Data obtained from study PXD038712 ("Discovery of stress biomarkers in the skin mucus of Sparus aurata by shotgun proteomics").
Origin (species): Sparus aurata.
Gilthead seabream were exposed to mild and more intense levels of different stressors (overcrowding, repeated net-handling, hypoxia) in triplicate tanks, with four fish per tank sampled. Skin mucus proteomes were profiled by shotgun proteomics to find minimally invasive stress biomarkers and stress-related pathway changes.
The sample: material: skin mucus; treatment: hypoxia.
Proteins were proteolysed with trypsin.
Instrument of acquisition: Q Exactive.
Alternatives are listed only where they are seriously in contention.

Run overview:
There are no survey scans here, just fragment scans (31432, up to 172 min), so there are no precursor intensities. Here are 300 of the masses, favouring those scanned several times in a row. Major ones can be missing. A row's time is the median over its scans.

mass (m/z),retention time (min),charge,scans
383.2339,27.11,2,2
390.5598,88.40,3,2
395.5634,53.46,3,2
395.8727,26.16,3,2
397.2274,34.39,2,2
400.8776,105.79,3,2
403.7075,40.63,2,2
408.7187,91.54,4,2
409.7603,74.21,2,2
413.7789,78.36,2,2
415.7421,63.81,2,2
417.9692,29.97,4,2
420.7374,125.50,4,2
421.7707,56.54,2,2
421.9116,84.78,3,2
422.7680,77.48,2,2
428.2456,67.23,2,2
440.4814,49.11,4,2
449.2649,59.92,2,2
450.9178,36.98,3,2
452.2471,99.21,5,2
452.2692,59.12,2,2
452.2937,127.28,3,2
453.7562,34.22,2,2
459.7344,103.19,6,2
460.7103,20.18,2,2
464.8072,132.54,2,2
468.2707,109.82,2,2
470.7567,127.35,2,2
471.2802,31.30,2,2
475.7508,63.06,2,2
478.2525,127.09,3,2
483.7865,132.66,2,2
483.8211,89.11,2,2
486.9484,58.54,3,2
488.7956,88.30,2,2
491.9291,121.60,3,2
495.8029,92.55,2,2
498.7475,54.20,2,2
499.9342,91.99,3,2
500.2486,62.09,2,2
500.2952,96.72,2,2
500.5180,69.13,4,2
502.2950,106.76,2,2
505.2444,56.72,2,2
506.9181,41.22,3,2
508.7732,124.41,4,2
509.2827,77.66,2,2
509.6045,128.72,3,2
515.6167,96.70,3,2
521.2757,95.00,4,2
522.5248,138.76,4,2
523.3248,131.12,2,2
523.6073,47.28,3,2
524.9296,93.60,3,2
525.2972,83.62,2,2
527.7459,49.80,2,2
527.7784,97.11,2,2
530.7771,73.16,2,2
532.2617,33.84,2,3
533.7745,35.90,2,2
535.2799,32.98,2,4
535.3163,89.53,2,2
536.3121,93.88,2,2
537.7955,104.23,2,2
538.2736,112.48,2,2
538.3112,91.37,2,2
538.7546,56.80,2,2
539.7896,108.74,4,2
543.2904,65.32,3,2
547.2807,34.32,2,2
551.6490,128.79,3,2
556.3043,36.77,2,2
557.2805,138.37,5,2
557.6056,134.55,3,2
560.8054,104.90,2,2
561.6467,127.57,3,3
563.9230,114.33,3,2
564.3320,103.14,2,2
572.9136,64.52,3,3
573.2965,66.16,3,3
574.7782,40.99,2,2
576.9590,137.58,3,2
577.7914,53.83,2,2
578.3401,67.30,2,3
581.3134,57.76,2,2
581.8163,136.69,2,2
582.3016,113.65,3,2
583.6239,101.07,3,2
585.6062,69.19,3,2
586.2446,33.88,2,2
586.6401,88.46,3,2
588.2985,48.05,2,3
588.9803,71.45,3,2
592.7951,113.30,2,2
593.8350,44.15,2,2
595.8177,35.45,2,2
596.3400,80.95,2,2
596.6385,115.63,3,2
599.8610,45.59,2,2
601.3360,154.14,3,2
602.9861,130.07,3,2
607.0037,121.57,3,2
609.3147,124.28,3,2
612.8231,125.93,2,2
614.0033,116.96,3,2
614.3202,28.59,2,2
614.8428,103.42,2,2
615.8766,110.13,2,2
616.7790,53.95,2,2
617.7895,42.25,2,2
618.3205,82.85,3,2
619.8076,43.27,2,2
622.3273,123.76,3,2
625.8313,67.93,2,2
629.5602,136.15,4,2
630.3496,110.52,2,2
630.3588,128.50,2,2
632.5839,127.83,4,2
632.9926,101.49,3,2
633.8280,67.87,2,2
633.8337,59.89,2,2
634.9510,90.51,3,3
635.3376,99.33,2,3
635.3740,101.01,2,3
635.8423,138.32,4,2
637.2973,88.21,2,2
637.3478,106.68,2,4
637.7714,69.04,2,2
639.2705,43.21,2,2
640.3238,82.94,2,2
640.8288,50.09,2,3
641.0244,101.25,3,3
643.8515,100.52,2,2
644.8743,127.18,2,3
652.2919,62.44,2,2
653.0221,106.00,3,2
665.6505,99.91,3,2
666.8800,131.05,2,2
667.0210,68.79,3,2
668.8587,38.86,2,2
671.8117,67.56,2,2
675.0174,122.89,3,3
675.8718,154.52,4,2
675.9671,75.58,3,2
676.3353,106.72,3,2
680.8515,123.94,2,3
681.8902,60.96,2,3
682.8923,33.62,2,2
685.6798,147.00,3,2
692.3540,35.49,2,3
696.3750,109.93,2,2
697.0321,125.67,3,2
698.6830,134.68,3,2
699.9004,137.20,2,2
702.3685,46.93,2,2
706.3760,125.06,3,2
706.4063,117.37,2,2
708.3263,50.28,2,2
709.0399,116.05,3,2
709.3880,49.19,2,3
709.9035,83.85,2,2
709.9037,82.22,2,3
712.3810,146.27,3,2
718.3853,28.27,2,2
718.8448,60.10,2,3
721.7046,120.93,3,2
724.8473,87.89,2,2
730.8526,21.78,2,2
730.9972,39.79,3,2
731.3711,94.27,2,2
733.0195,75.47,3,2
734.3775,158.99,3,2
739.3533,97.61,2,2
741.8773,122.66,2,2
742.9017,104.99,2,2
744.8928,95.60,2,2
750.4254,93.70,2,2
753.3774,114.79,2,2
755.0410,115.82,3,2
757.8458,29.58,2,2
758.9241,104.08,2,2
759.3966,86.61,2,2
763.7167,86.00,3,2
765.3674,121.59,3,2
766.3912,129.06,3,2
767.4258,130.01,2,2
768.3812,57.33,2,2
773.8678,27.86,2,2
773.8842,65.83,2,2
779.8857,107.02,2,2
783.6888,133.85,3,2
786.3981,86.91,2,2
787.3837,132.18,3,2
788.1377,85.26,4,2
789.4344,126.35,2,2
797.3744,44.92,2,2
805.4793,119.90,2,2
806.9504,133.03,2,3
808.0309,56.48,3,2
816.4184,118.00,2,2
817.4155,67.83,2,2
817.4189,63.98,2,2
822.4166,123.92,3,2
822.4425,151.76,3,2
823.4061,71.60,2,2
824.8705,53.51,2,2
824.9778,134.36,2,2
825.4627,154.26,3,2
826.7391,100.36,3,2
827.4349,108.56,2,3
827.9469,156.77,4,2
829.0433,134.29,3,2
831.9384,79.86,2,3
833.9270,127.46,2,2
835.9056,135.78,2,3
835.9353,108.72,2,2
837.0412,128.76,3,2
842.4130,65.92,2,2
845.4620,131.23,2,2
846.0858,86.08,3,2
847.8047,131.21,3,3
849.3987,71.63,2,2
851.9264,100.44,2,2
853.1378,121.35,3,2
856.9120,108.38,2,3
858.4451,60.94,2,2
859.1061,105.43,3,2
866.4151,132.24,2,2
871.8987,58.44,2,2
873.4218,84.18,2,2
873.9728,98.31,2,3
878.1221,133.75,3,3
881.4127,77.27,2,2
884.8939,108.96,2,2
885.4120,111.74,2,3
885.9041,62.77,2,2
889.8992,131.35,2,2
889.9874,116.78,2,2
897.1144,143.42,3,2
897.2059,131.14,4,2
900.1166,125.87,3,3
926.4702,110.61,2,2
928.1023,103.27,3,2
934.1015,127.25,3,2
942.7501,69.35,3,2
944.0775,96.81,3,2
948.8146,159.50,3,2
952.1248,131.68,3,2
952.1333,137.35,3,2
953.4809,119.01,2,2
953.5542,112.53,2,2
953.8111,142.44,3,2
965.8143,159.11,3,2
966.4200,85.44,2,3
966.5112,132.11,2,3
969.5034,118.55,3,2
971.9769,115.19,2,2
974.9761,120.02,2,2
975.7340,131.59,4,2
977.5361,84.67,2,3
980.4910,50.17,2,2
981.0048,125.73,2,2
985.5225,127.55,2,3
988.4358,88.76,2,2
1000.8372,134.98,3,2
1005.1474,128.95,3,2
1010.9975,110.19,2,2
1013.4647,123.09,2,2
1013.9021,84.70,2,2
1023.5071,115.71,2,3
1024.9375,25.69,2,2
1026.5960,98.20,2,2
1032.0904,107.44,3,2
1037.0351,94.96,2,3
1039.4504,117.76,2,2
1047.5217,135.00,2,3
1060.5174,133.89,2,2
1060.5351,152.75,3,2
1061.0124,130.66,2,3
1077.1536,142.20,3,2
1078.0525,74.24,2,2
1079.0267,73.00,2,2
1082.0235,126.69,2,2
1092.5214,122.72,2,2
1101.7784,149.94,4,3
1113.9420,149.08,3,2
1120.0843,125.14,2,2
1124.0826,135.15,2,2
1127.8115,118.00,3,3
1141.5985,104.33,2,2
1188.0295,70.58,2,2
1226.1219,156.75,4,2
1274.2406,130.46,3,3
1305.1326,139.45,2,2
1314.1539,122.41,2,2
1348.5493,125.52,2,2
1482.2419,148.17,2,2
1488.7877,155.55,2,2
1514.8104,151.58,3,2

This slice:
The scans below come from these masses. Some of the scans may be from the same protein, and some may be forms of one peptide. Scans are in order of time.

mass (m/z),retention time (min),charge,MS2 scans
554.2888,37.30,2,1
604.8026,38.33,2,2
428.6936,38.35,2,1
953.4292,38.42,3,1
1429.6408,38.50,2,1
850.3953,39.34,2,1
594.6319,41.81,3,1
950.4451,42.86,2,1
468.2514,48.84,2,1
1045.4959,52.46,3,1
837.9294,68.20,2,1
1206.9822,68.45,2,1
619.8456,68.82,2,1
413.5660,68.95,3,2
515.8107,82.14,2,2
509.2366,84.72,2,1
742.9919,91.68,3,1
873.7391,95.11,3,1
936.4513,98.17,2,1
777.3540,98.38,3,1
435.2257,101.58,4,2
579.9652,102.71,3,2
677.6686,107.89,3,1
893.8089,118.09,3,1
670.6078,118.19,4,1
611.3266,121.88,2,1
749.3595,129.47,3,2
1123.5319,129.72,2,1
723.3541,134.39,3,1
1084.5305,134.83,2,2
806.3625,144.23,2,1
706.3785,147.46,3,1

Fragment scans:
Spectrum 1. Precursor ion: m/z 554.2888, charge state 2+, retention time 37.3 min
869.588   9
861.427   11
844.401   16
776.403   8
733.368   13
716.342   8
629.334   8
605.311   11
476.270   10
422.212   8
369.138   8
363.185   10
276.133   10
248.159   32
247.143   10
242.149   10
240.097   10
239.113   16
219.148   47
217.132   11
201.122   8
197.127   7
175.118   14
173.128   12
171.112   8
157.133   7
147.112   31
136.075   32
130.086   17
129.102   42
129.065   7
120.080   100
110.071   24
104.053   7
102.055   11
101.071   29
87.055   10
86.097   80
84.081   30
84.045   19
Top hit: VFQQELDTK
Match confidence: 0.99
From: Translin-associated protein X (TSNAX, A0A671VLK0)
Annotation: {"imm. E-18": 84.045, "imm. K-17": 84.081, "imm. L/I": 86.097, "imm. Q": 101.071, "imm. E": 102.055, "imm. F": 120.080, "y1-18": 129.102, "y1-17": 130.086, "y1": 147.112, "a2": 219.148, "b2": 247.143, "y2": 248.159, "internal-FQ": 276.133, "y3": 363.185, "y7-18^2+": 422.212, "y4": 476.270, "y5": 605.311, "y6-17": 716.342, "y6": 733.368, "y7-17": 844.401, "y7": 861.427}

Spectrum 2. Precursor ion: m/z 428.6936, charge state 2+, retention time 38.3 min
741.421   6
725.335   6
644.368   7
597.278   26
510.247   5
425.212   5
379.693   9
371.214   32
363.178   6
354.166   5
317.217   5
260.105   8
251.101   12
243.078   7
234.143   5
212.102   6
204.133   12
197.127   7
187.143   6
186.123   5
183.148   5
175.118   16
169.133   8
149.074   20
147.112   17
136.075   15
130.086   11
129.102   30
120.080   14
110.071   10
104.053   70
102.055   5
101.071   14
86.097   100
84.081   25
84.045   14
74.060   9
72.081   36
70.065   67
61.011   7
Top hit: MQSFGMR
Match confidence: 0.99
From: D-3-phosphoglycerate dehydrogenase (PHGDH, A0A671YUI3)
Annotation: {"imm. Q-17": 84.045, "imm. Q": 101.071, "imm. M": 104.053, "imm. F": 120.080, "y1": 175.118, "b2-17": 243.078, "b2": 260.105, "y6-18^2+": 354.166, "y3": 363.178, "y4": 510.247, "y5": 597.278, "y6": 725.335}

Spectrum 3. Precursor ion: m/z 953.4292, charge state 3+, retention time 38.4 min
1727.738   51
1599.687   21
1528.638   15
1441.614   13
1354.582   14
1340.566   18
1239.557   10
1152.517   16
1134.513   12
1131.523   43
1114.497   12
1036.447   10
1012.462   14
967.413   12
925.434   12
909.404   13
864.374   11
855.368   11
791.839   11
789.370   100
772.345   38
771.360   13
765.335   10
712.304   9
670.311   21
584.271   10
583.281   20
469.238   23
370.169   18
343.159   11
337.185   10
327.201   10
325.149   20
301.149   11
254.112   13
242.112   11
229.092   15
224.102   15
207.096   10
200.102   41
Top hit: AQTSPASHEGSVSDSSAQPSSAPGSINNST
Match confidence: 0.90
From: [tau protein] kinase (GSK3A, A0A671W930)
Annotation: {"b2": 200.102, "y2": 207.096, "internal-PGS-18": 224.102, "internal-NN": 229.092, "internal-PGS": 242.112, "b3": 301.149, "internal-SPAS": 343.159, "b4-18": 370.169, "internal-PGSIN": 469.238, "internal-PGSINN": 583.281, "b15-18^2+": 712.304, "y8-18": 771.360, "y8-17": 772.345, "y8": 789.370, "b18-18^2+": 855.368, "b18^2+": 864.374, "b9": 909.404, "y12-17": 1114.497, "y12": 1131.523, "b12-18": 1134.513, "b12": 1152.517, "b13": 1239.557, "b14": 1354.582, "b15": 1441.614, "b16": 1528.638, "b17": 1599.687, "b18": 1727.738}

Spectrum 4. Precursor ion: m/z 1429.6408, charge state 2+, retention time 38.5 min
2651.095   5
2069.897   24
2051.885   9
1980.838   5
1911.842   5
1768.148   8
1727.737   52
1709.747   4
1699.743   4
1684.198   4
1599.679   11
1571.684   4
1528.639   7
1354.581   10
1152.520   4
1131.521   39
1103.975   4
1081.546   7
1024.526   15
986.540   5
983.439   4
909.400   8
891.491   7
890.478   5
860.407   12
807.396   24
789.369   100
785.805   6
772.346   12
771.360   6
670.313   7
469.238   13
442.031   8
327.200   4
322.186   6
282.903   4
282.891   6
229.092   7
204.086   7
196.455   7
Same neutral mass as scan 3, at another charge and at about the same time. Recurring here: scan 3's b9, b12, b14, b16, b17, b18, y8 and y12.
Top hit: AQTSPASHEGSVSDSSAQPSSAPGSINNST
Match confidence: 0.90
From: [tau protein] kinase (GSK3A, A0A671W930)
Annotation: {"internal-NN": 229.092, "internal-PGSIN": 469.238, "y8-18": 771.360, "y8-17": 772.346, "y8": 789.369, "y9": 860.407, "b9": 909.400, "b24-17^2+": 1103.975, "y12": 1131.521, "b12": 1152.520, "b14": 1354.581, "b16": 1528.639, "a17": 1571.684, "b17": 1599.679, "a18": 1699.743, "b18": 1727.737, "b21-18": 1980.838, "b22-18": 2051.885, "b22": 2069.897}

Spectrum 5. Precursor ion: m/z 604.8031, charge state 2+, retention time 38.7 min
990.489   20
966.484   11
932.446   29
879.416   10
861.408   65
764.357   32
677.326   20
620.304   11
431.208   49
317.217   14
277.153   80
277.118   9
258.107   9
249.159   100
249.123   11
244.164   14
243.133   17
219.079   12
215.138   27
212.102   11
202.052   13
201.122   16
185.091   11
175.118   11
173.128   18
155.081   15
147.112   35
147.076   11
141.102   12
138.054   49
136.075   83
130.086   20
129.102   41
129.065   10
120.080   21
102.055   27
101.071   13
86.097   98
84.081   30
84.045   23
Top hit: YLAPSGPSGTMK
Match confidence: 0.99
From: Fascin (FSCN1, A0A671WDE7)
Annotation: {"imm. K-17": 84.081, "imm. L/I": 86.097, "y1-18": 129.102, "y1-17": 130.086, "imm. Y": 136.075, "y1": 147.112, "internal-GP": 155.081, "internal-PS": 185.091, "a2": 249.159, "b2": 277.153, "y9^2+": 431.208, "y6": 620.304, "y7": 677.326, "y8": 764.357, "y9": 861.408, "y10": 932.446}

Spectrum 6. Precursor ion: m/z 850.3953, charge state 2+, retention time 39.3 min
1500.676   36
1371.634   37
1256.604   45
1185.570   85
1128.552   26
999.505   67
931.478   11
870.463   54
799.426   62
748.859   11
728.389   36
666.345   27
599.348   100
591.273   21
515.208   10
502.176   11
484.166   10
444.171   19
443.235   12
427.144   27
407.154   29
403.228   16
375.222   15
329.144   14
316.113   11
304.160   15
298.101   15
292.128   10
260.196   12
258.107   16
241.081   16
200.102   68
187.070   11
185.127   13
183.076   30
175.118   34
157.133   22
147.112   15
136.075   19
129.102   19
Top hit: AQEDAGEEAAEPVVER
Match confidence: 0.99
From: WD repeat-containing protein 3 (WDR3, A0A671UE18)
Annotation: {"y1": 175.118, "b2-17": 183.076, "internal-DA": 187.070, "b2": 200.102, "internal-QE": 258.107, "internal-EDA-18": 298.101, "y2": 304.160, "internal-EDA": 316.113, "b3": 329.144, "y3": 403.228, "b4-17": 427.144, "b4": 444.171, "b5": 515.208, "y5": 599.348, "y6": 728.389, "y7": 799.426, "y8": 870.463, "y9": 999.505, "y10": 1128.552, "y11": 1185.570, "y12": 1256.604, "y13": 1371.634, "y14": 1500.676}

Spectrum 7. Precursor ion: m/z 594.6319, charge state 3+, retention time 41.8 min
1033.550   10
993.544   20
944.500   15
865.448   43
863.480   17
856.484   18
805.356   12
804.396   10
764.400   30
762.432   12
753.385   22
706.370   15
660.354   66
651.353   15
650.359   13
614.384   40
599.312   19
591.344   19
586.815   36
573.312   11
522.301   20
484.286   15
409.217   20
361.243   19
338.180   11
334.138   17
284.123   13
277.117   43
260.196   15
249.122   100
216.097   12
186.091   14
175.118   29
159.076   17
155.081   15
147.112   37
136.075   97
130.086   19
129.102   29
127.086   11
Top hit: FEGEPTQHNQPGVTLK
Match confidence: 0.99
From: NFKB repressing factor (NKRF, A0A671X553)
Annotation: {"internal-PG-28": 127.086, "y1-18": 129.102, "y1-17": 130.086, "y1": 147.112, "internal-PG": 155.081, "a2": 249.122, "y2": 260.196, "b2": 277.117, "internal-GEP": 284.123, "b3": 334.138, "y3": 361.243, "y6": 614.384, "y12-18^2+": 651.353, "y12^2+": 660.354, "y14^2+": 753.385, "y8": 856.484, "y9": 993.544}
Probable second peptide in the scan: RVLDDLTTTR (2+, m/z 595.33): y1 175.118, b4 484.286, y5 591.344, b5 599.312, y6 706.370, y9 1033.550

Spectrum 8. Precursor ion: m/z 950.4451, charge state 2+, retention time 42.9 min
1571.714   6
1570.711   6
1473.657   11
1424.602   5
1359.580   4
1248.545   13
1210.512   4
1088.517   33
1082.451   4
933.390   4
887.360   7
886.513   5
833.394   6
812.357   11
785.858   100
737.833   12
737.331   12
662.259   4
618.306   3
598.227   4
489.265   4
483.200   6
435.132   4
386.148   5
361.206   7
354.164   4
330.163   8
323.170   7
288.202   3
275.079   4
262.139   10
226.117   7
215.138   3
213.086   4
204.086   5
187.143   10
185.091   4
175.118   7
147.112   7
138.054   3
Top hit: TLDPPQC(+57.02)PSASQEQVDK
Match confidence: 0.99
From: DNA helicase (XRCC6, A0A671TZ73)
Annotation: {"y1": 147.112, "internal-PS": 185.091, "a2": 187.143, "internal-DP": 213.086, "b2": 215.138, "internal-PQ": 226.117, "y2": 262.139, "internal-PPQ": 323.170, "b3": 330.163, "y3": 361.206, "internal-PQC(+57.02)": 386.148, "internal-PPQC(+57.02)": 483.200, "y4": 489.265, "y5": 618.306, "y13^2+": 737.331, "y13^2+ 13C": 737.833, "y14^2+": 785.858, "b7": 812.357, "y7": 833.394, "y10": 1088.517, "y11": 1248.545, "y12-17": 1359.580, "y13": 1473.657, "y14": 1570.711, "y14 13C": 1571.714}

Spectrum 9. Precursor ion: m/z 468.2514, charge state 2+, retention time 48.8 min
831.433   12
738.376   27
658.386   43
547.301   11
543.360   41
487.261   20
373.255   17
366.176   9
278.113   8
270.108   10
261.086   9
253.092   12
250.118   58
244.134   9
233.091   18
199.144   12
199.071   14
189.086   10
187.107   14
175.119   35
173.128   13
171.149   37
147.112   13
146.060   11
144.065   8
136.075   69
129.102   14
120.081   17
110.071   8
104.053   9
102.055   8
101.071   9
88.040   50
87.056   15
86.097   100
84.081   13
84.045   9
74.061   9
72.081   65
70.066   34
Top hit: NYDGLVVR
Match confidence: 0.99
From: D-3-phosphoglycerate dehydrogenase (PHGDH, A0A671YUI3)
Annotation: {"imm. V": 72.081, "imm. L/I": 86.097, "a1": 87.056, "imm. D": 88.040, "imm. Y": 136.075, "internal-VV-28": 171.149, "y1": 175.119, "internal-VV": 199.144, "a2": 250.118, "b2-17": 261.086, "b2": 278.113, "y3": 373.255, "y5": 543.360, "y6": 658.386}

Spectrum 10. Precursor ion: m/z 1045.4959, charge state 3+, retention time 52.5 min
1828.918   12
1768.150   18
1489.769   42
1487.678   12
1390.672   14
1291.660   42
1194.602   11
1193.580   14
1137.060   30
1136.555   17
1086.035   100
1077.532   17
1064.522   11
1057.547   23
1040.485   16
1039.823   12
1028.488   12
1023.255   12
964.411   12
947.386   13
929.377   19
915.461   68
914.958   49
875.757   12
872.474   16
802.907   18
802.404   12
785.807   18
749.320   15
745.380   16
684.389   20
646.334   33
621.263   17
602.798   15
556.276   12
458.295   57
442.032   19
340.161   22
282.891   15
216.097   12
Top hit: GFGGSSQQNTPSGTPQNPTPHGQSTPEPTLK
Match confidence: 0.90
From: Mediator of RNA polymerase II transcription subunit 1 (MED1, A0A671Y7B6)
Annotation: {"internal-SQ": 216.097, "internal-PQN": 340.161, "y4": 458.295, "b7": 621.263, "y12^2+": 646.334, "y6": 684.389, "y14^2+": 745.380, "b8": 749.320, "y15^2+": 802.404, "y15^2+ 13C": 802.907, "y8": 872.474, "y17^2+": 914.958, "y17^2+ 13C": 915.461, "b10-17": 947.386, "b10": 964.411, "parent-17^3+": 1039.823, "y10": 1057.547, "y21-17^2+": 1077.532, "y21^2+": 1086.035, "y22^2+": 1136.555, "y22^2+ 13C": 1137.060, "y23^2+": 1193.580, "y11": 1194.602, "y12": 1291.660, "y14": 1489.769, "y17": 1828.918}

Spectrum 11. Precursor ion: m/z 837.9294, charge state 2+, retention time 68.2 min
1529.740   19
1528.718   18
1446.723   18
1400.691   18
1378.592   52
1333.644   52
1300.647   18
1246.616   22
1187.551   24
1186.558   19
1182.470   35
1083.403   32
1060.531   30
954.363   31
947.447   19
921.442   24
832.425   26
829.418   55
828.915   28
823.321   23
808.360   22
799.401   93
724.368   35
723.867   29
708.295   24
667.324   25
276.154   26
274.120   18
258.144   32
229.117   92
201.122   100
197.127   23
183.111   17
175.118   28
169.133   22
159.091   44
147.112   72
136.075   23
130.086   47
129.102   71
Top hit: EVISWLDRNQSAEK
Match confidence: 0.99
From: a variant or close relative of Heat shock protein 8 (HSPA8, A0A671U983)
Annotation: {"y1-18": 129.102, "y1-17": 130.086, "y1": 147.112, "imm. W": 159.091, "a2": 201.122, "b2": 229.117, "y2-18": 258.144, "internal-SW": 274.120, "y2": 276.154, "y11^2+": 667.324, "y12^2+": 723.867, "y12^2+ 13C": 724.368, "parent-18^2+": 828.915, "parent-17^2+": 829.418, "y7": 832.425, "y8": 947.447, "y9": 1060.531, "y10": 1246.616, "y11": 1333.644, "y12": 1446.723, "b13": 1528.718}
Probable second peptide in the scan: VAQPVVEMDGDEMTR (2+, m/z 838.88): y1 175.118, y6 708.295, y7 823.321, y8 954.363, y9 1083.403, y10 1182.470, y12 1378.592

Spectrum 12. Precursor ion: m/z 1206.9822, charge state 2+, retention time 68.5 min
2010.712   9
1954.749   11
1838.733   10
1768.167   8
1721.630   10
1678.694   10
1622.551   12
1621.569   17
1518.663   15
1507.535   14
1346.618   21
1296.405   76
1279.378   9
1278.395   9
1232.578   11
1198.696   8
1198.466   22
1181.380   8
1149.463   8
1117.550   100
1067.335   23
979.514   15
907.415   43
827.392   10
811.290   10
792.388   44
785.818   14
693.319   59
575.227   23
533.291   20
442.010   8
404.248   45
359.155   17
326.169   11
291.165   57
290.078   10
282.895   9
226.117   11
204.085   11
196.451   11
Top hit: DKDTDC(+57.02)C(+57.02)GDNDPIDVC(+57.02)EIGSK
Match confidence: 0.99
From: inorganic diphosphatase (PPA1, A0A671XX14)
Annotation: {"b2-18": 226.117, "internal-C(+57.02)E": 290.078, "y3": 291.165, "internal-DPI": 326.169, "b3": 359.155, "y4": 404.248, "y5": 533.291, "b5": 575.227, "y6": 693.319, "y7": 792.388, "b14^2+": 811.290, "y8": 907.415, "b9": 1067.335, "y10": 1117.550, "y20^2+": 1149.463, "b10": 1181.380, "parent-17^2+": 1198.466, "y11": 1232.578, "b11-18": 1278.395, "b11-17": 1279.378, "b11": 1296.405, "y12": 1346.618, "y14": 1518.663, "b14": 1621.569, "y15": 1678.694, "y16": 1838.733}

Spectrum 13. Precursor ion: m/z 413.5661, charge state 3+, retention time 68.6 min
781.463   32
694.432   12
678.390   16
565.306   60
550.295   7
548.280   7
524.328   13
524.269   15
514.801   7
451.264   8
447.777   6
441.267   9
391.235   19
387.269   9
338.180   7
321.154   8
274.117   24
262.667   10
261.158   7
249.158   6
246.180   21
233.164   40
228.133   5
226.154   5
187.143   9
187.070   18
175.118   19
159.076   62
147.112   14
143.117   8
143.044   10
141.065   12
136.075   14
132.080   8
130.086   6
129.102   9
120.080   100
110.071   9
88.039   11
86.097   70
Top hit: DAGTISGLHVLR
Match confidence: 0.99
From: a variant or close relative of Heat shock protein 8 (HSPA8, A0A671U983)
Annotation: {"imm. L/I": 86.097, "a1": 88.039, "imm. H": 110.071, "a2": 159.076, "y1": 175.118, "b2": 187.070, "y4^2+": 262.667, "y3": 387.269, "y7^2+": 391.235, "y8^2+": 447.777, "y4": 524.328, "y6": 694.432, "y7": 781.463}

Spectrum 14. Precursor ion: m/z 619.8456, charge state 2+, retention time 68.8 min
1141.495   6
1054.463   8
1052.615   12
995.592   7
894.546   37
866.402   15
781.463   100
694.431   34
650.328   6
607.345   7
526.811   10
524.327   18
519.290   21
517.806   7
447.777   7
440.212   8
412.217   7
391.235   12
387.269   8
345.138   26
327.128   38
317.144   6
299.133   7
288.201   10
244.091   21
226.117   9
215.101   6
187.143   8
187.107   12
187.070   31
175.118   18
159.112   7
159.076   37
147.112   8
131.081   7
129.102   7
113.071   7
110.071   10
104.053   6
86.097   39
Same neutral mass as scan 13, at another charge and at about the same time. Shared peaks include that scan's b2, y1, y3, y4, y6, y7, y7^2+ and y8^2+.
Top hit: DAGTISGLHVLR
Match confidence: 0.99
From: a variant or close relative of Heat shock protein 8 (HSPA8, A0A671U983)
Annotation: {"imm. L/I": 86.097, "imm. H": 110.071, "a2": 159.076, "y1": 175.118, "b2": 187.070, "b3": 244.091, "y2": 288.201, "a4": 317.144, "b4-18": 327.128, "b4": 345.138, "y3": 387.269, "y7^2+": 391.235, "b5-18": 440.212, "y8^2+": 447.777, "y10-18^2+": 517.806, "y4": 524.327, "y10^2+": 526.811, "y6": 694.431, "y7": 781.463, "y8": 894.546, "y9": 995.592, "y10": 1052.615}
Probable second peptide in the scan: VSGMSEMPGAFK (2+, m/z 620.79): y1 147.112, b2 187.107, y5 519.290, y6 650.328, y8 866.402, y10 1054.463, y11 1141.495

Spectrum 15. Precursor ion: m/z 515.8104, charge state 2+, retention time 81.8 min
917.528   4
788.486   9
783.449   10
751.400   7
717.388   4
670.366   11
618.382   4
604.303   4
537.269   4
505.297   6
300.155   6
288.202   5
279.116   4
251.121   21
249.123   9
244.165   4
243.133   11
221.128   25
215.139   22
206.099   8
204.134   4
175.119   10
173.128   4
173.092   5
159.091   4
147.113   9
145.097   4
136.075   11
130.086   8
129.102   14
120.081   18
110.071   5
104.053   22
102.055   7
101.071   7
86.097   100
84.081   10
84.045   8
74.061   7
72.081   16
Top hit: IEGLITSLGK
Match confidence: 0.99
From: Carbonic anhydrase 6 (CA6, A0A671TLP4)
Annotation: {"imm. T": 74.061, "imm. E-18": 84.045, "imm. K-17": 84.081, "imm. L/I": 86.097, "imm. E": 102.055, "y1-18": 129.102, "y1-17": 130.086, "y1": 147.113, "y2": 204.134, "a2": 215.139, "b2": 243.133, "b3": 300.155, "y5": 505.297, "y6": 618.382, "y8": 788.486, "y9": 917.528}

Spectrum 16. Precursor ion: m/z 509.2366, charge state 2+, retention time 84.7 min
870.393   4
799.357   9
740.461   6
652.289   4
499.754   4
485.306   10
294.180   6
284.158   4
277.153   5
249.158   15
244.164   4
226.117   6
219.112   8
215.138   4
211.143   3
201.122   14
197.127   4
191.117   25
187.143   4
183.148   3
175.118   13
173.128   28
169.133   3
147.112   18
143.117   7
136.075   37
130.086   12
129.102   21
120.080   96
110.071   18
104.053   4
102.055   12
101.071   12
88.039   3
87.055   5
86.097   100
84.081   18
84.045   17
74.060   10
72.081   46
Top hit: FAFNDEFK
Match confidence: 0.99
From: inorganic diphosphatase (PPA1, A0A671XX14)
Annotation: {"imm. E-18": 84.045, "imm. K-17": 84.081, "imm. N": 87.055, "imm. D": 88.039, "imm. E": 102.055, "imm. F": 120.080, "y1-18": 129.102, "y1-17": 130.086, "y1": 147.112, "a2": 191.117, "b2": 219.112, "y2-17": 277.153, "y2": 294.180, "y5": 652.289, "y6": 799.357, "y7": 870.393}

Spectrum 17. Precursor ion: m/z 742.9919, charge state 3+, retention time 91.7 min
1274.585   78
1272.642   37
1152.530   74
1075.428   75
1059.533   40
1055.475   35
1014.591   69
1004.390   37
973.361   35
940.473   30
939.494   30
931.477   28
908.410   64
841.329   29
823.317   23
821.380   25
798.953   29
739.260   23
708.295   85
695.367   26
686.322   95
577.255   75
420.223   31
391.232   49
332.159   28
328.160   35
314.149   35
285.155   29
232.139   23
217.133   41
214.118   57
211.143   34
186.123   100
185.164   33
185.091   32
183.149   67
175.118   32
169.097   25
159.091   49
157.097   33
Top hit: ETTEHENYAPFSLMSEEGR
Match confidence: 0.99
From: UBC core domain-containing protein (LOC115589783, A0A671TNC2)
Annotation: {"y1": 175.118, "y2": 232.139, "internal-YAP": 332.159, "y5": 577.255, "y6": 708.295, "y7": 821.380, "b7-18": 823.317, "b7": 841.329, "y8": 908.410, "b8": 1004.390, "y9": 1055.475, "b9": 1075.428, "y10": 1152.530}
Probable second peptide in the scan: NVNVQNFHISWK (2+, m/z 743.39): b2 214.118, b3 328.160, y3 420.223, y7 931.477, y8 1059.533, y10 1272.642

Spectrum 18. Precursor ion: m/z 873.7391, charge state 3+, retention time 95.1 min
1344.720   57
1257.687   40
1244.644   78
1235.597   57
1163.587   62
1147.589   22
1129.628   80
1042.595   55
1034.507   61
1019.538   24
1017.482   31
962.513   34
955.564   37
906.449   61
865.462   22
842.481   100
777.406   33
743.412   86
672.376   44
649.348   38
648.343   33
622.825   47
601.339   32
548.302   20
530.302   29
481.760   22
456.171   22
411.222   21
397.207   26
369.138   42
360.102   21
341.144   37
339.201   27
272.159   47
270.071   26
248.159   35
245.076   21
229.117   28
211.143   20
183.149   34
Top hit: LDLSVDDEDEDQPLQEQTNSVTK via the M+1 peak
Match confidence: 0.90
From: Myosin tail domain-containing protein (LOC115593208, A0A671VLB5)
Annotation: {"b2": 229.117, "y2": 248.159, "internal-QPL": 339.201, "internal-DQP": 341.144, "internal-DDE": 360.102, "b4-18": 411.222, "y5": 548.302, "y11^2+": 622.825, "y6": 649.348, "y7": 777.406, "y8": 906.449, "y9-17": 1017.482, "y9": 1034.507, "y10": 1147.589, "y11": 1244.644}

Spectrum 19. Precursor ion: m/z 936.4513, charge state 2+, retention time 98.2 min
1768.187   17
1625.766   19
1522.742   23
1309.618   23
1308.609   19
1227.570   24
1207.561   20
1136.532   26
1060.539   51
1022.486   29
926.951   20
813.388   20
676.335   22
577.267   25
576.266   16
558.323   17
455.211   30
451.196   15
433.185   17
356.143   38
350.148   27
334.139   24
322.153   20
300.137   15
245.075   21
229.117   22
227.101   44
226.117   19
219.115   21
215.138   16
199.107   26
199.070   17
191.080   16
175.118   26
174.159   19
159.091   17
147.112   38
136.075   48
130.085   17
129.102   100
Top hit: YWTLTANGGLQC(+57.02)TASTK
Match confidence: 0.90
From: Fascin (FSCN1, A0A671WDE7)
Annotation: {"y1-18": 129.102, "y1-17": 130.085, "imm. Y": 136.075, "y1": 147.112, "imm. W": 159.091, "a2": 322.153, "b2": 350.148, "b3-18": 433.185, "b3": 451.196, "y10": 1022.486, "y11": 1136.532, "y12": 1207.561, "y13": 1308.609, "y13 13C": 1309.618, "y15": 1522.742}

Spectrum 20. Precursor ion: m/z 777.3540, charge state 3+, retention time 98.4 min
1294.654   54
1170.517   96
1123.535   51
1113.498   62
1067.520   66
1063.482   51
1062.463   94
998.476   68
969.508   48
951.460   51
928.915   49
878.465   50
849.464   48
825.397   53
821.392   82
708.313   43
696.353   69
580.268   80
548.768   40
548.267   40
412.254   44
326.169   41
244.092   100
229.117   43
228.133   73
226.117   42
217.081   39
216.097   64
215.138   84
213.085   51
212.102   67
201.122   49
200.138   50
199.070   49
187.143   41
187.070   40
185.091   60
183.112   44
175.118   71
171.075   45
Top hit: DTSAVTWEGNLMMHEESPPAK
Match confidence: 0.60
From: Protein misato homolog 1 (MSTO1, A0A671Z347), if the peptide is right
Annotation: {"b2-18": 199.070, "y2-18": 200.138, "y2-17": 201.122, "b2": 217.081, "y4": 412.254, "y16^2+": 928.915}

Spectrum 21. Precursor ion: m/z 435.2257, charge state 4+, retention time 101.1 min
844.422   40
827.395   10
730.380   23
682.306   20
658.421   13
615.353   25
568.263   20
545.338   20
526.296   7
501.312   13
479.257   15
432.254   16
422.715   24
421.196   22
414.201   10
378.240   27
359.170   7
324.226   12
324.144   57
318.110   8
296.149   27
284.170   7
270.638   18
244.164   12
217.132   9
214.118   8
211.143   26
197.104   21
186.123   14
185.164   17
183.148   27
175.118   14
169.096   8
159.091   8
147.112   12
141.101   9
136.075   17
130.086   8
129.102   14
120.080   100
Top hit: HWPFNVINDNTRPK
Match confidence: 0.99
From: Heat shock protein 8 (HSPA8, A0A671U983)
Annotation: {"imm. F": 120.080, "y1-18": 129.102, "y1-17": 130.086, "y1": 147.112, "imm. W": 159.091, "internal-NV-28": 186.123, "internal-NV": 214.118, "y2": 244.164, "a2": 296.149, "b2": 324.144, "internal-PFN": 359.170, "y7-17^2+": 414.201, "b3": 421.196, "y7^2+": 422.715, "y8^2+": 479.257, "y4": 501.312, "b4": 568.263, "y5": 615.353, "b5": 682.306, "y6": 730.380, "y7-17": 827.395, "y7": 844.422}

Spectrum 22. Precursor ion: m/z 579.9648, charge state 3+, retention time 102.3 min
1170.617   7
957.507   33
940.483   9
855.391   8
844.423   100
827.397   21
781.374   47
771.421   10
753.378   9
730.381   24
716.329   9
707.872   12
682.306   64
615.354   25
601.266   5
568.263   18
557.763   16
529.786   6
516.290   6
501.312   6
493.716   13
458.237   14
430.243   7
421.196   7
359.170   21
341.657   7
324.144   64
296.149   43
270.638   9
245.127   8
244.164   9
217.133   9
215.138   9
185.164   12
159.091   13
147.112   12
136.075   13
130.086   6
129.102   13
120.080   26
The same neutral mass as scan 21, at another charge. Recurring here: scan 21's b4, b5, y1, y2, y4, y5, y6 and y7.
Top hit: HWPFNVINDNTRPK
Match confidence: 0.99
From: Heat shock protein 8 (HSPA8, A0A671U983)
Annotation: {"imm. F": 120.080, "y1-18": 129.102, "y1-17": 130.086, "y1": 147.112, "imm. W": 159.091, "internal-PF-28": 217.133, "y2": 244.164, "internal-PF": 245.127, "a2": 296.149, "b2": 324.144, "b5^2+": 341.657, "internal-PFN": 359.170, "b3": 421.196, "internal-PFNV": 458.237, "y4": 501.312, "b4": 568.263, "y5": 615.354, "b5": 682.306, "y12^2+": 707.872, "y6": 730.381, "a6": 753.378, "b6": 781.374, "y7-17": 827.397, "y7": 844.423, "y8-17": 940.483, "y8": 957.507, "y10": 1170.617}

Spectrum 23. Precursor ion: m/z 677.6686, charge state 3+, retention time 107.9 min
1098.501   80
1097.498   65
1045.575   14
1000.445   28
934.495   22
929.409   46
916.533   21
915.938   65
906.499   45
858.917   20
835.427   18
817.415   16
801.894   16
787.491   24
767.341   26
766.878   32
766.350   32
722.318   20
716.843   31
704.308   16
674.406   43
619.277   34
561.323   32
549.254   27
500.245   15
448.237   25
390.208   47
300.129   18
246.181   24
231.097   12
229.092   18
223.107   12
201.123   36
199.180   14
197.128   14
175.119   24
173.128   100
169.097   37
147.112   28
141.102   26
Top hit: unassigned

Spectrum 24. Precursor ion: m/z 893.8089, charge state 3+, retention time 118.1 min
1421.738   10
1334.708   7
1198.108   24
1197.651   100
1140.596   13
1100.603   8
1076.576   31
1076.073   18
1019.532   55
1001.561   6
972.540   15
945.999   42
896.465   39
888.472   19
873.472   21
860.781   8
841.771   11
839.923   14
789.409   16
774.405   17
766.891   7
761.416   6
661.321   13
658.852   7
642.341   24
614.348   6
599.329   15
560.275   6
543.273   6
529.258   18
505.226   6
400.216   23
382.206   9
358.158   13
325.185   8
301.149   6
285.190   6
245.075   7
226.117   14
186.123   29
Top hit: VGKDELFVLEQSHPQVVLTAANER
Match confidence: 0.99
From: Fascin (FSCN1, A0A671WDE7)
Annotation: {"internal-GK": 186.123, "internal-PQ": 226.117, "internal-DE": 245.075, "b3": 285.190, "internal-GKD": 301.149, "internal-PQV": 325.185, "internal-DEL": 358.158, "b4-18": 382.206, "b4": 400.216, "internal-DELF": 505.226, "b5": 529.258, "y5": 560.275, "y11^2+": 599.329, "a6": 614.348, "b6": 642.341, "y12-18^2+": 658.852, "y6": 661.321, "a7": 761.416, "y14-17^2+": 766.891, "y7": 774.405, "b7": 789.409, "y15^2+": 839.923, "y22^3+": 841.771, "y23^3+": 860.781, "y8": 873.472, "b8": 888.472, "y16^2+": 896.465, "y17^2+": 945.999, "y9": 972.540, "b9": 1001.561, "y18^2+": 1019.532, "y19^2+": 1076.073, "y19^2+ 13C": 1076.576, "y10": 1100.603, "y20^2+": 1140.596, "y11": 1197.651, "y21^2+": 1198.108, "y12": 1334.708, "y13": 1421.738}

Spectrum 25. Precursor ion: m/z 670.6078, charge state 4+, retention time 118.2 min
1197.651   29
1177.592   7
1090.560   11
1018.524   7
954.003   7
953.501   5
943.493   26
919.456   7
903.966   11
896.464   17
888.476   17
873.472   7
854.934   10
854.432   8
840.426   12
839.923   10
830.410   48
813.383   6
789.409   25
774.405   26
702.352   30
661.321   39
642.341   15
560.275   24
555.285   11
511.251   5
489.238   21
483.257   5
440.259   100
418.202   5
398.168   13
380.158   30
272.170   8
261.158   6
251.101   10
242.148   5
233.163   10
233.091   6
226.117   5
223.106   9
Same neutral mass as scan 24, at another charge and at about the same time. Shared peaks include scan 24's b8, y5, y6, y7, y8, y11, y15^2+ and y16^2+.
Top hit: VGKDELFVLEQSHPQVVLTAANER
Match confidence: 0.99
From: Fascin (FSCN1, A0A671WDE7)
Annotation: {"internal-PQ": 226.117, "internal-LF-28": 233.163, "internal-LF": 261.158, "y3": 418.202, "y4": 489.238, "b5-18": 511.251, "y5": 560.275, "b6": 642.341, "y6": 661.321, "y7": 774.405, "b7": 789.409, "y15^2+": 839.923, "y15^2+ 13C": 840.426, "b15^2+": 854.432, "b15^2+ 13C": 854.934, "y8": 873.472, "b8": 888.476, "y16^2+": 896.464, "b16^2+": 903.966, "b17^2+": 953.501, "b17^2+ 13C": 954.003, "y11": 1197.651}

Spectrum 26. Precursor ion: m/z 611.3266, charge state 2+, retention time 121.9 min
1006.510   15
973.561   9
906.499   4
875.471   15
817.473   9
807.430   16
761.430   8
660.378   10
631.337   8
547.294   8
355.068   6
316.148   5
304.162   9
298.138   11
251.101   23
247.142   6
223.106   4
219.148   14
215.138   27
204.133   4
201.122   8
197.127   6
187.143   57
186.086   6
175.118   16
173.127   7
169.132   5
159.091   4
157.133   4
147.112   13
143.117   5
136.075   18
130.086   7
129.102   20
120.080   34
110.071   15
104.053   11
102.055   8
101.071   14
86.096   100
Top hit: DSLVFLVDASR
Match confidence: 0.90
From: DNA helicase (XRCC6, A0A671TZ73)
Annotation: {"imm. L/I": 86.096, "imm. F": 120.080, "y1": 175.118, "b3-18": 298.138, "b3": 316.148, "y7": 807.430, "y8": 906.499}
Probable second peptide in the scan: TLMNTIMQLR (2+, m/z 610.83): b2 215.138, y5 660.378, y6 761.430, y7 875.471, y8 1006.510

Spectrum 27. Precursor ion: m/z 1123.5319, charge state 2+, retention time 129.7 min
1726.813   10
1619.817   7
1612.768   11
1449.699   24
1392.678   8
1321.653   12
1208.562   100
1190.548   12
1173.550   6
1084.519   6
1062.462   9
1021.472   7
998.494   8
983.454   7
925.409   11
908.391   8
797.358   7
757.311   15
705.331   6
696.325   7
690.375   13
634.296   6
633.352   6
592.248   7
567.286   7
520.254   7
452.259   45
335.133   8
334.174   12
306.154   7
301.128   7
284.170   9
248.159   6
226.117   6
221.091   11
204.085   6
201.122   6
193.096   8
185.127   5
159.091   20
Top hit: GYIWNYGAIPQTWEDPAHK
Match confidence: 0.99
From: inorganic diphosphatase (PPA1, A0A671XX14)
Annotation: {"imm. W": 159.091, "internal-AI": 185.127, "a2": 193.096, "b2": 221.091, "internal-PQ": 226.117, "y2": 284.170, "internal-WN": 301.128, "internal-PAH": 306.154, "b3": 334.174, "internal-NYG": 335.133, "y4": 452.259, "b4": 520.254, "y5": 567.286, "b5": 634.296, "y6": 696.325, "internal-PQTWED": 757.311, "b6": 797.358, "b8-17": 908.391, "b8": 925.409, "y8": 983.454, "b9-17": 1021.472, "y10-18": 1190.548, "y10": 1208.562, "y11": 1321.653, "y12": 1392.678, "y13": 1449.699, "y14": 1612.768, "y15": 1726.813}

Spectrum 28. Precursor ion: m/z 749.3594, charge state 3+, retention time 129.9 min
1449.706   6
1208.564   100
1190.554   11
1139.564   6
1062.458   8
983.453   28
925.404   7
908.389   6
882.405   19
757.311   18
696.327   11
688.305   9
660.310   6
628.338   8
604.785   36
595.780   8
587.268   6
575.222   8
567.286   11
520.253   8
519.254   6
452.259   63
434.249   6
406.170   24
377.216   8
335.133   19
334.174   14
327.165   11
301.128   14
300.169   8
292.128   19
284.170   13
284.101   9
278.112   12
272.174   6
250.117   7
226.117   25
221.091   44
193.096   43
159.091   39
The same neutral mass as scan 27, in a different charge state and at about the same time. The peaks in common include scan 27's b4, y2, y4, y5, y6, y8, y10 and y13.
Top hit: GYIWNYGAIPQTWEDPAHK
Match confidence: 0.99
From: inorganic diphosphatase (PPA1, A0A671XX14)
Annotation: {"imm. W": 159.091, "a2": 193.096, "b2": 221.091, "internal-PQ": 226.117, "internal-NY-28": 250.117, "internal-IW-28": 272.174, "internal-NY": 278.112, "y2": 284.170, "internal-YGA": 292.128, "internal-IW": 300.169, "internal-WN": 301.128, "internal-PQT": 327.165, "b3": 334.174, "internal-NYG": 335.133, "internal-NYGA": 406.170, "y4-18": 434.249, "y4": 452.259, "b4": 520.253, "y5": 567.286, "y10-18^2+": 595.780, "y10^2+": 604.785, "y6": 696.327, "internal-PQTWED": 757.311, "y7": 882.405, "b8-17": 908.389, "y8": 983.453, "y10-18": 1190.554, "y10": 1208.564, "y13": 1449.706}

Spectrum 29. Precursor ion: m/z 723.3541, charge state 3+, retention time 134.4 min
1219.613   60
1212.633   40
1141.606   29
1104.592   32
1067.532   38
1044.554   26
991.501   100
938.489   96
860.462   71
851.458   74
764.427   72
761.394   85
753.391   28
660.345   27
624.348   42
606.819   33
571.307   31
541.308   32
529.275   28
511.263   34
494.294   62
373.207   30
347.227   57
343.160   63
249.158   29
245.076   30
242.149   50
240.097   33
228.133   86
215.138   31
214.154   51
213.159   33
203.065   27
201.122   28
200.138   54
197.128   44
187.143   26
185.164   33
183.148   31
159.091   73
Top hit: QIWTLEQSDESSGNVFSLK
Match confidence: 0.90
From: Fascin (FSCN1, A0A671WDE7)
Annotation: {"imm. W": 159.091, "a2": 214.154, "b2": 242.149, "y3": 347.227, "y4": 494.294, "b4-18": 511.263, "b4": 529.275, "b5-18": 624.348, "b6-18": 753.391, "y7": 764.427, "y8": 851.458, "y9": 938.489, "y10": 1067.532}

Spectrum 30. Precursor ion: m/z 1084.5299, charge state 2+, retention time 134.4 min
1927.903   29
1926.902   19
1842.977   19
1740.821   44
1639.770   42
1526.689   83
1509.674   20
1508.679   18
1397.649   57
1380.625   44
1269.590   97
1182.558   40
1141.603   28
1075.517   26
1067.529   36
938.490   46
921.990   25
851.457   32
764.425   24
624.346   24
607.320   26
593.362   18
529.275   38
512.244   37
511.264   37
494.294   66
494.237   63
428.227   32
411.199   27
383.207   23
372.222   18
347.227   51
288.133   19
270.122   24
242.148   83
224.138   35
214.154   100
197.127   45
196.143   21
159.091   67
The same neutral mass as scan 29, at another charge and at about the same time. Shared peaks include that scan's b2, b4, y3, y4, y7, y8, y9 and y10.
Top hit: QIWTLEQSDESSGNVFSLK
Match confidence: 0.99
From: Fascin (FSCN1, A0A671WDE7)
Annotation: {"imm. W": 159.091, "a2": 214.154, "b2-18": 224.138, "b2": 242.148, "internal-WT-18": 270.122, "internal-WT": 288.133, "y3": 347.227, "b3-17": 411.199, "b3": 428.227, "y4": 494.294, "b4-18": 511.264, "b4-17": 512.244, "b4": 529.275, "y5": 593.362, "b5-18": 624.346, "y7": 764.425, "y8": 851.457, "y9": 938.490, "y10": 1067.529, "parent-18^2+": 1075.517, "y11": 1182.558, "y12": 1269.590, "y13-17": 1380.625, "y13": 1397.649, "y14-18": 1508.679, "y14-17": 1509.674, "y14": 1526.689, "y15": 1639.770, "y16": 1740.821, "y17": 1926.902, "y17 13C": 1927.903}

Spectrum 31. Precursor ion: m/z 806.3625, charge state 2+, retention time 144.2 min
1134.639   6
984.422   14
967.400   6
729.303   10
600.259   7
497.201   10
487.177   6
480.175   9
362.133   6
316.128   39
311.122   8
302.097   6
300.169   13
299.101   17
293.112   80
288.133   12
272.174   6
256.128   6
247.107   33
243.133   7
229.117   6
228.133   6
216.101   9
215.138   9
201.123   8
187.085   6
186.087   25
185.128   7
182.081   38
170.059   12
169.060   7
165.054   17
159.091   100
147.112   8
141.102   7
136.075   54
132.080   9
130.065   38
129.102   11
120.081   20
Top hit: ANADDLETATLWEY
Match confidence: 0.99
From: Fascin (FSCN1, A0A671WDE7)
Annotation: {"imm. Y": 136.075, "imm. W": 159.091, "b2-17": 169.060, "y1": 182.081, "b2": 186.087, "internal-DL-28": 201.123, "internal-TL": 215.138, "internal-DL": 229.117, "internal-LE": 243.133, "internal-LW-28": 272.174, "internal-WE-28": 288.133, "y2-18": 293.112, "internal-LW": 300.169, "internal-ADD": 302.097, "y2": 311.122, "internal-WE": 316.128, "b5": 487.177, "y3": 497.201, "b6": 600.259, "b7": 729.303, "b10-18": 984.422}

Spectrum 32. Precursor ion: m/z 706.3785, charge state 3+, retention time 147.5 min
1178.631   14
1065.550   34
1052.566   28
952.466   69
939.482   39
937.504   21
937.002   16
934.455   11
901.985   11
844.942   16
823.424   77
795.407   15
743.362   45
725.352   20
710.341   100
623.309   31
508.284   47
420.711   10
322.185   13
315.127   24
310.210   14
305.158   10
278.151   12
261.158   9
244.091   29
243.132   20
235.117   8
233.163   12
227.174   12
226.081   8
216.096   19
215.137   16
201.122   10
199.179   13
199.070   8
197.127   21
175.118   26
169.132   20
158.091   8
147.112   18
Top hit: ASGSVQGGVPVLLELSDSVFR
Match confidence: 0.99
From: D-3-phosphoglycerate dehydrogenase (PHGDH, A0A671YUI3)
Annotation: {"y1-17": 158.091, "internal-VP-28": 169.132, "y1": 175.118, "internal-VP": 197.127, "internal-LL-28": 199.179, "internal-LS": 201.122, "internal-LE-28": 215.137, "b3": 216.096, "internal-LL": 227.174, "internal-LE": 243.132, "y2-17": 305.158, "internal-PVL": 310.210, "y2": 322.185, "y4": 508.284, "y5": 623.309, "y6": 710.341, "b9-18": 725.352, "b9": 743.362, "y7": 823.424, "y8-18": 934.455, "b11": 939.482, "y8": 952.466, "b12": 1052.566, "y9": 1065.550, "y10": 1178.631}

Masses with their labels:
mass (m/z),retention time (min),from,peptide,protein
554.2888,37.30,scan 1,VFQQELDTK,TSNAX
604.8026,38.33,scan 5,YLAPSGPSGTMK,FSCN1
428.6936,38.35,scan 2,MQSFGMR,PHGDH
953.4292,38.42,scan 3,AQTSPASHEGSVSDSSAQPSSAPGSINNST,GSK3A
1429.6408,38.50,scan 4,AQTSPASHEGSVSDSSAQPSSAPGSINNST,GSK3A
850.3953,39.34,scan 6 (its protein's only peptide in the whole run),AQEDAGEEAAEPVVER,WDR3 (rests on one peptide)
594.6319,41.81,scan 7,FEGEPTQHNQPGVTLK,NKRF
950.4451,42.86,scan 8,TLDPPQC(+57.02)PSASQEQVDK,XRCC6
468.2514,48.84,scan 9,NYDGLVVR,PHGDH
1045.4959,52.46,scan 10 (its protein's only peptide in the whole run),GFGGSSQQNTPSGTPQNPTPHGQSTPEPTLK,MED1 (rests on one peptide)
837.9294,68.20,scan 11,EVISWLDRNQSAEK,a variant or close relative of HSPA8
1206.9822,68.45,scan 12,DKDTDC(+57.02)C(+57.02)GDNDPIDVC(+57.02)EIGSK,PPA1
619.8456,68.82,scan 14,DAGTISGLHVLR,a variant or close relative of HSPA8
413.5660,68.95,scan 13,DAGTISGLHVLR,a variant or close relative of HSPA8
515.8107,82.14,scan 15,IEGLITSLGK,CA6
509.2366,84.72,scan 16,FAFNDEFK,PPA1
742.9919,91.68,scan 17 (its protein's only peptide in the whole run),ETTEHENYAPFSLMSEEGR,UBC core domain-containing protein (A0A671TNC2) (rests on one peptide)
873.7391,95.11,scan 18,LDLSVDDEDEDQPLQEQTNSVTK via the M+1 peak,Myosin tail domain-containing protein (A0A671VLB5)
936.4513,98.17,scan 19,YWTLTANGGLQC(+57.02)TASTK,FSCN1
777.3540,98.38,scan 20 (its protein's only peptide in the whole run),DTSAVTWEGNLMMHEESPPAK (uncertain),"MSTO1, if the peptide is right (rests on one peptide)"
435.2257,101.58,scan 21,HWPFNVINDNTRPK,HSPA8
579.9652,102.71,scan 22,HWPFNVINDNTRPK,HSPA8
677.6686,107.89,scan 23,no label,-
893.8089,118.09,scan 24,VGKDELFVLEQSHPQVVLTAANER,FSCN1
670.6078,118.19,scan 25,VGKDELFVLEQSHPQVVLTAANER,FSCN1
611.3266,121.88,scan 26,DSLVFLVDASR,XRCC6
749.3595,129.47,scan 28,GYIWNYGAIPQTWEDPAHK,PPA1
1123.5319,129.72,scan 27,GYIWNYGAIPQTWEDPAHK,PPA1
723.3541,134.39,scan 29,QIWTLEQSDESSGNVFSLK,FSCN1
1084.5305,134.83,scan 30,QIWTLEQSDESSGNVFSLK,FSCN1
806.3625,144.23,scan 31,ANADDLETATLWEY,FSCN1
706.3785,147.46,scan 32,ASGSVQGGVPVLLELSDSVFR,PHGDH

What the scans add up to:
- Scans 2, 9 and 32: 3 peptides of D-3-phosphoglycerate dehydrogenase (PHGDH, A0A671YUI3). These scans cover residues 47-54, 164-170 and 432-452 of its 528 residues.
- Scans 5, 19, 24, 25, 29, 30 and 31: 5 peptides of Fascin (FSCN1, A0A671WDE7). These scans cover residues 48-66, 232-243, 250-273, 316-332 and 484-497 of its 497 residues.
- Scans 8 and 26: 2 peptides of DNA helicase (XRCC6, A0A671TZ73). These scans cover residues 57-67 and 467-483 of its 634 residues.
- Scans 11, 13, 14, 21 and 22: 3 peptides of Heat shock protein 8 (HSPA8, A0A671U983) or of its close relatives.
- Scans 12, 16, 27 and 28: 3 peptides of inorganic diphosphatase (PPA1, A0A671XX14). These scans cover residues 90-129 and 205-212 of its 291 residues.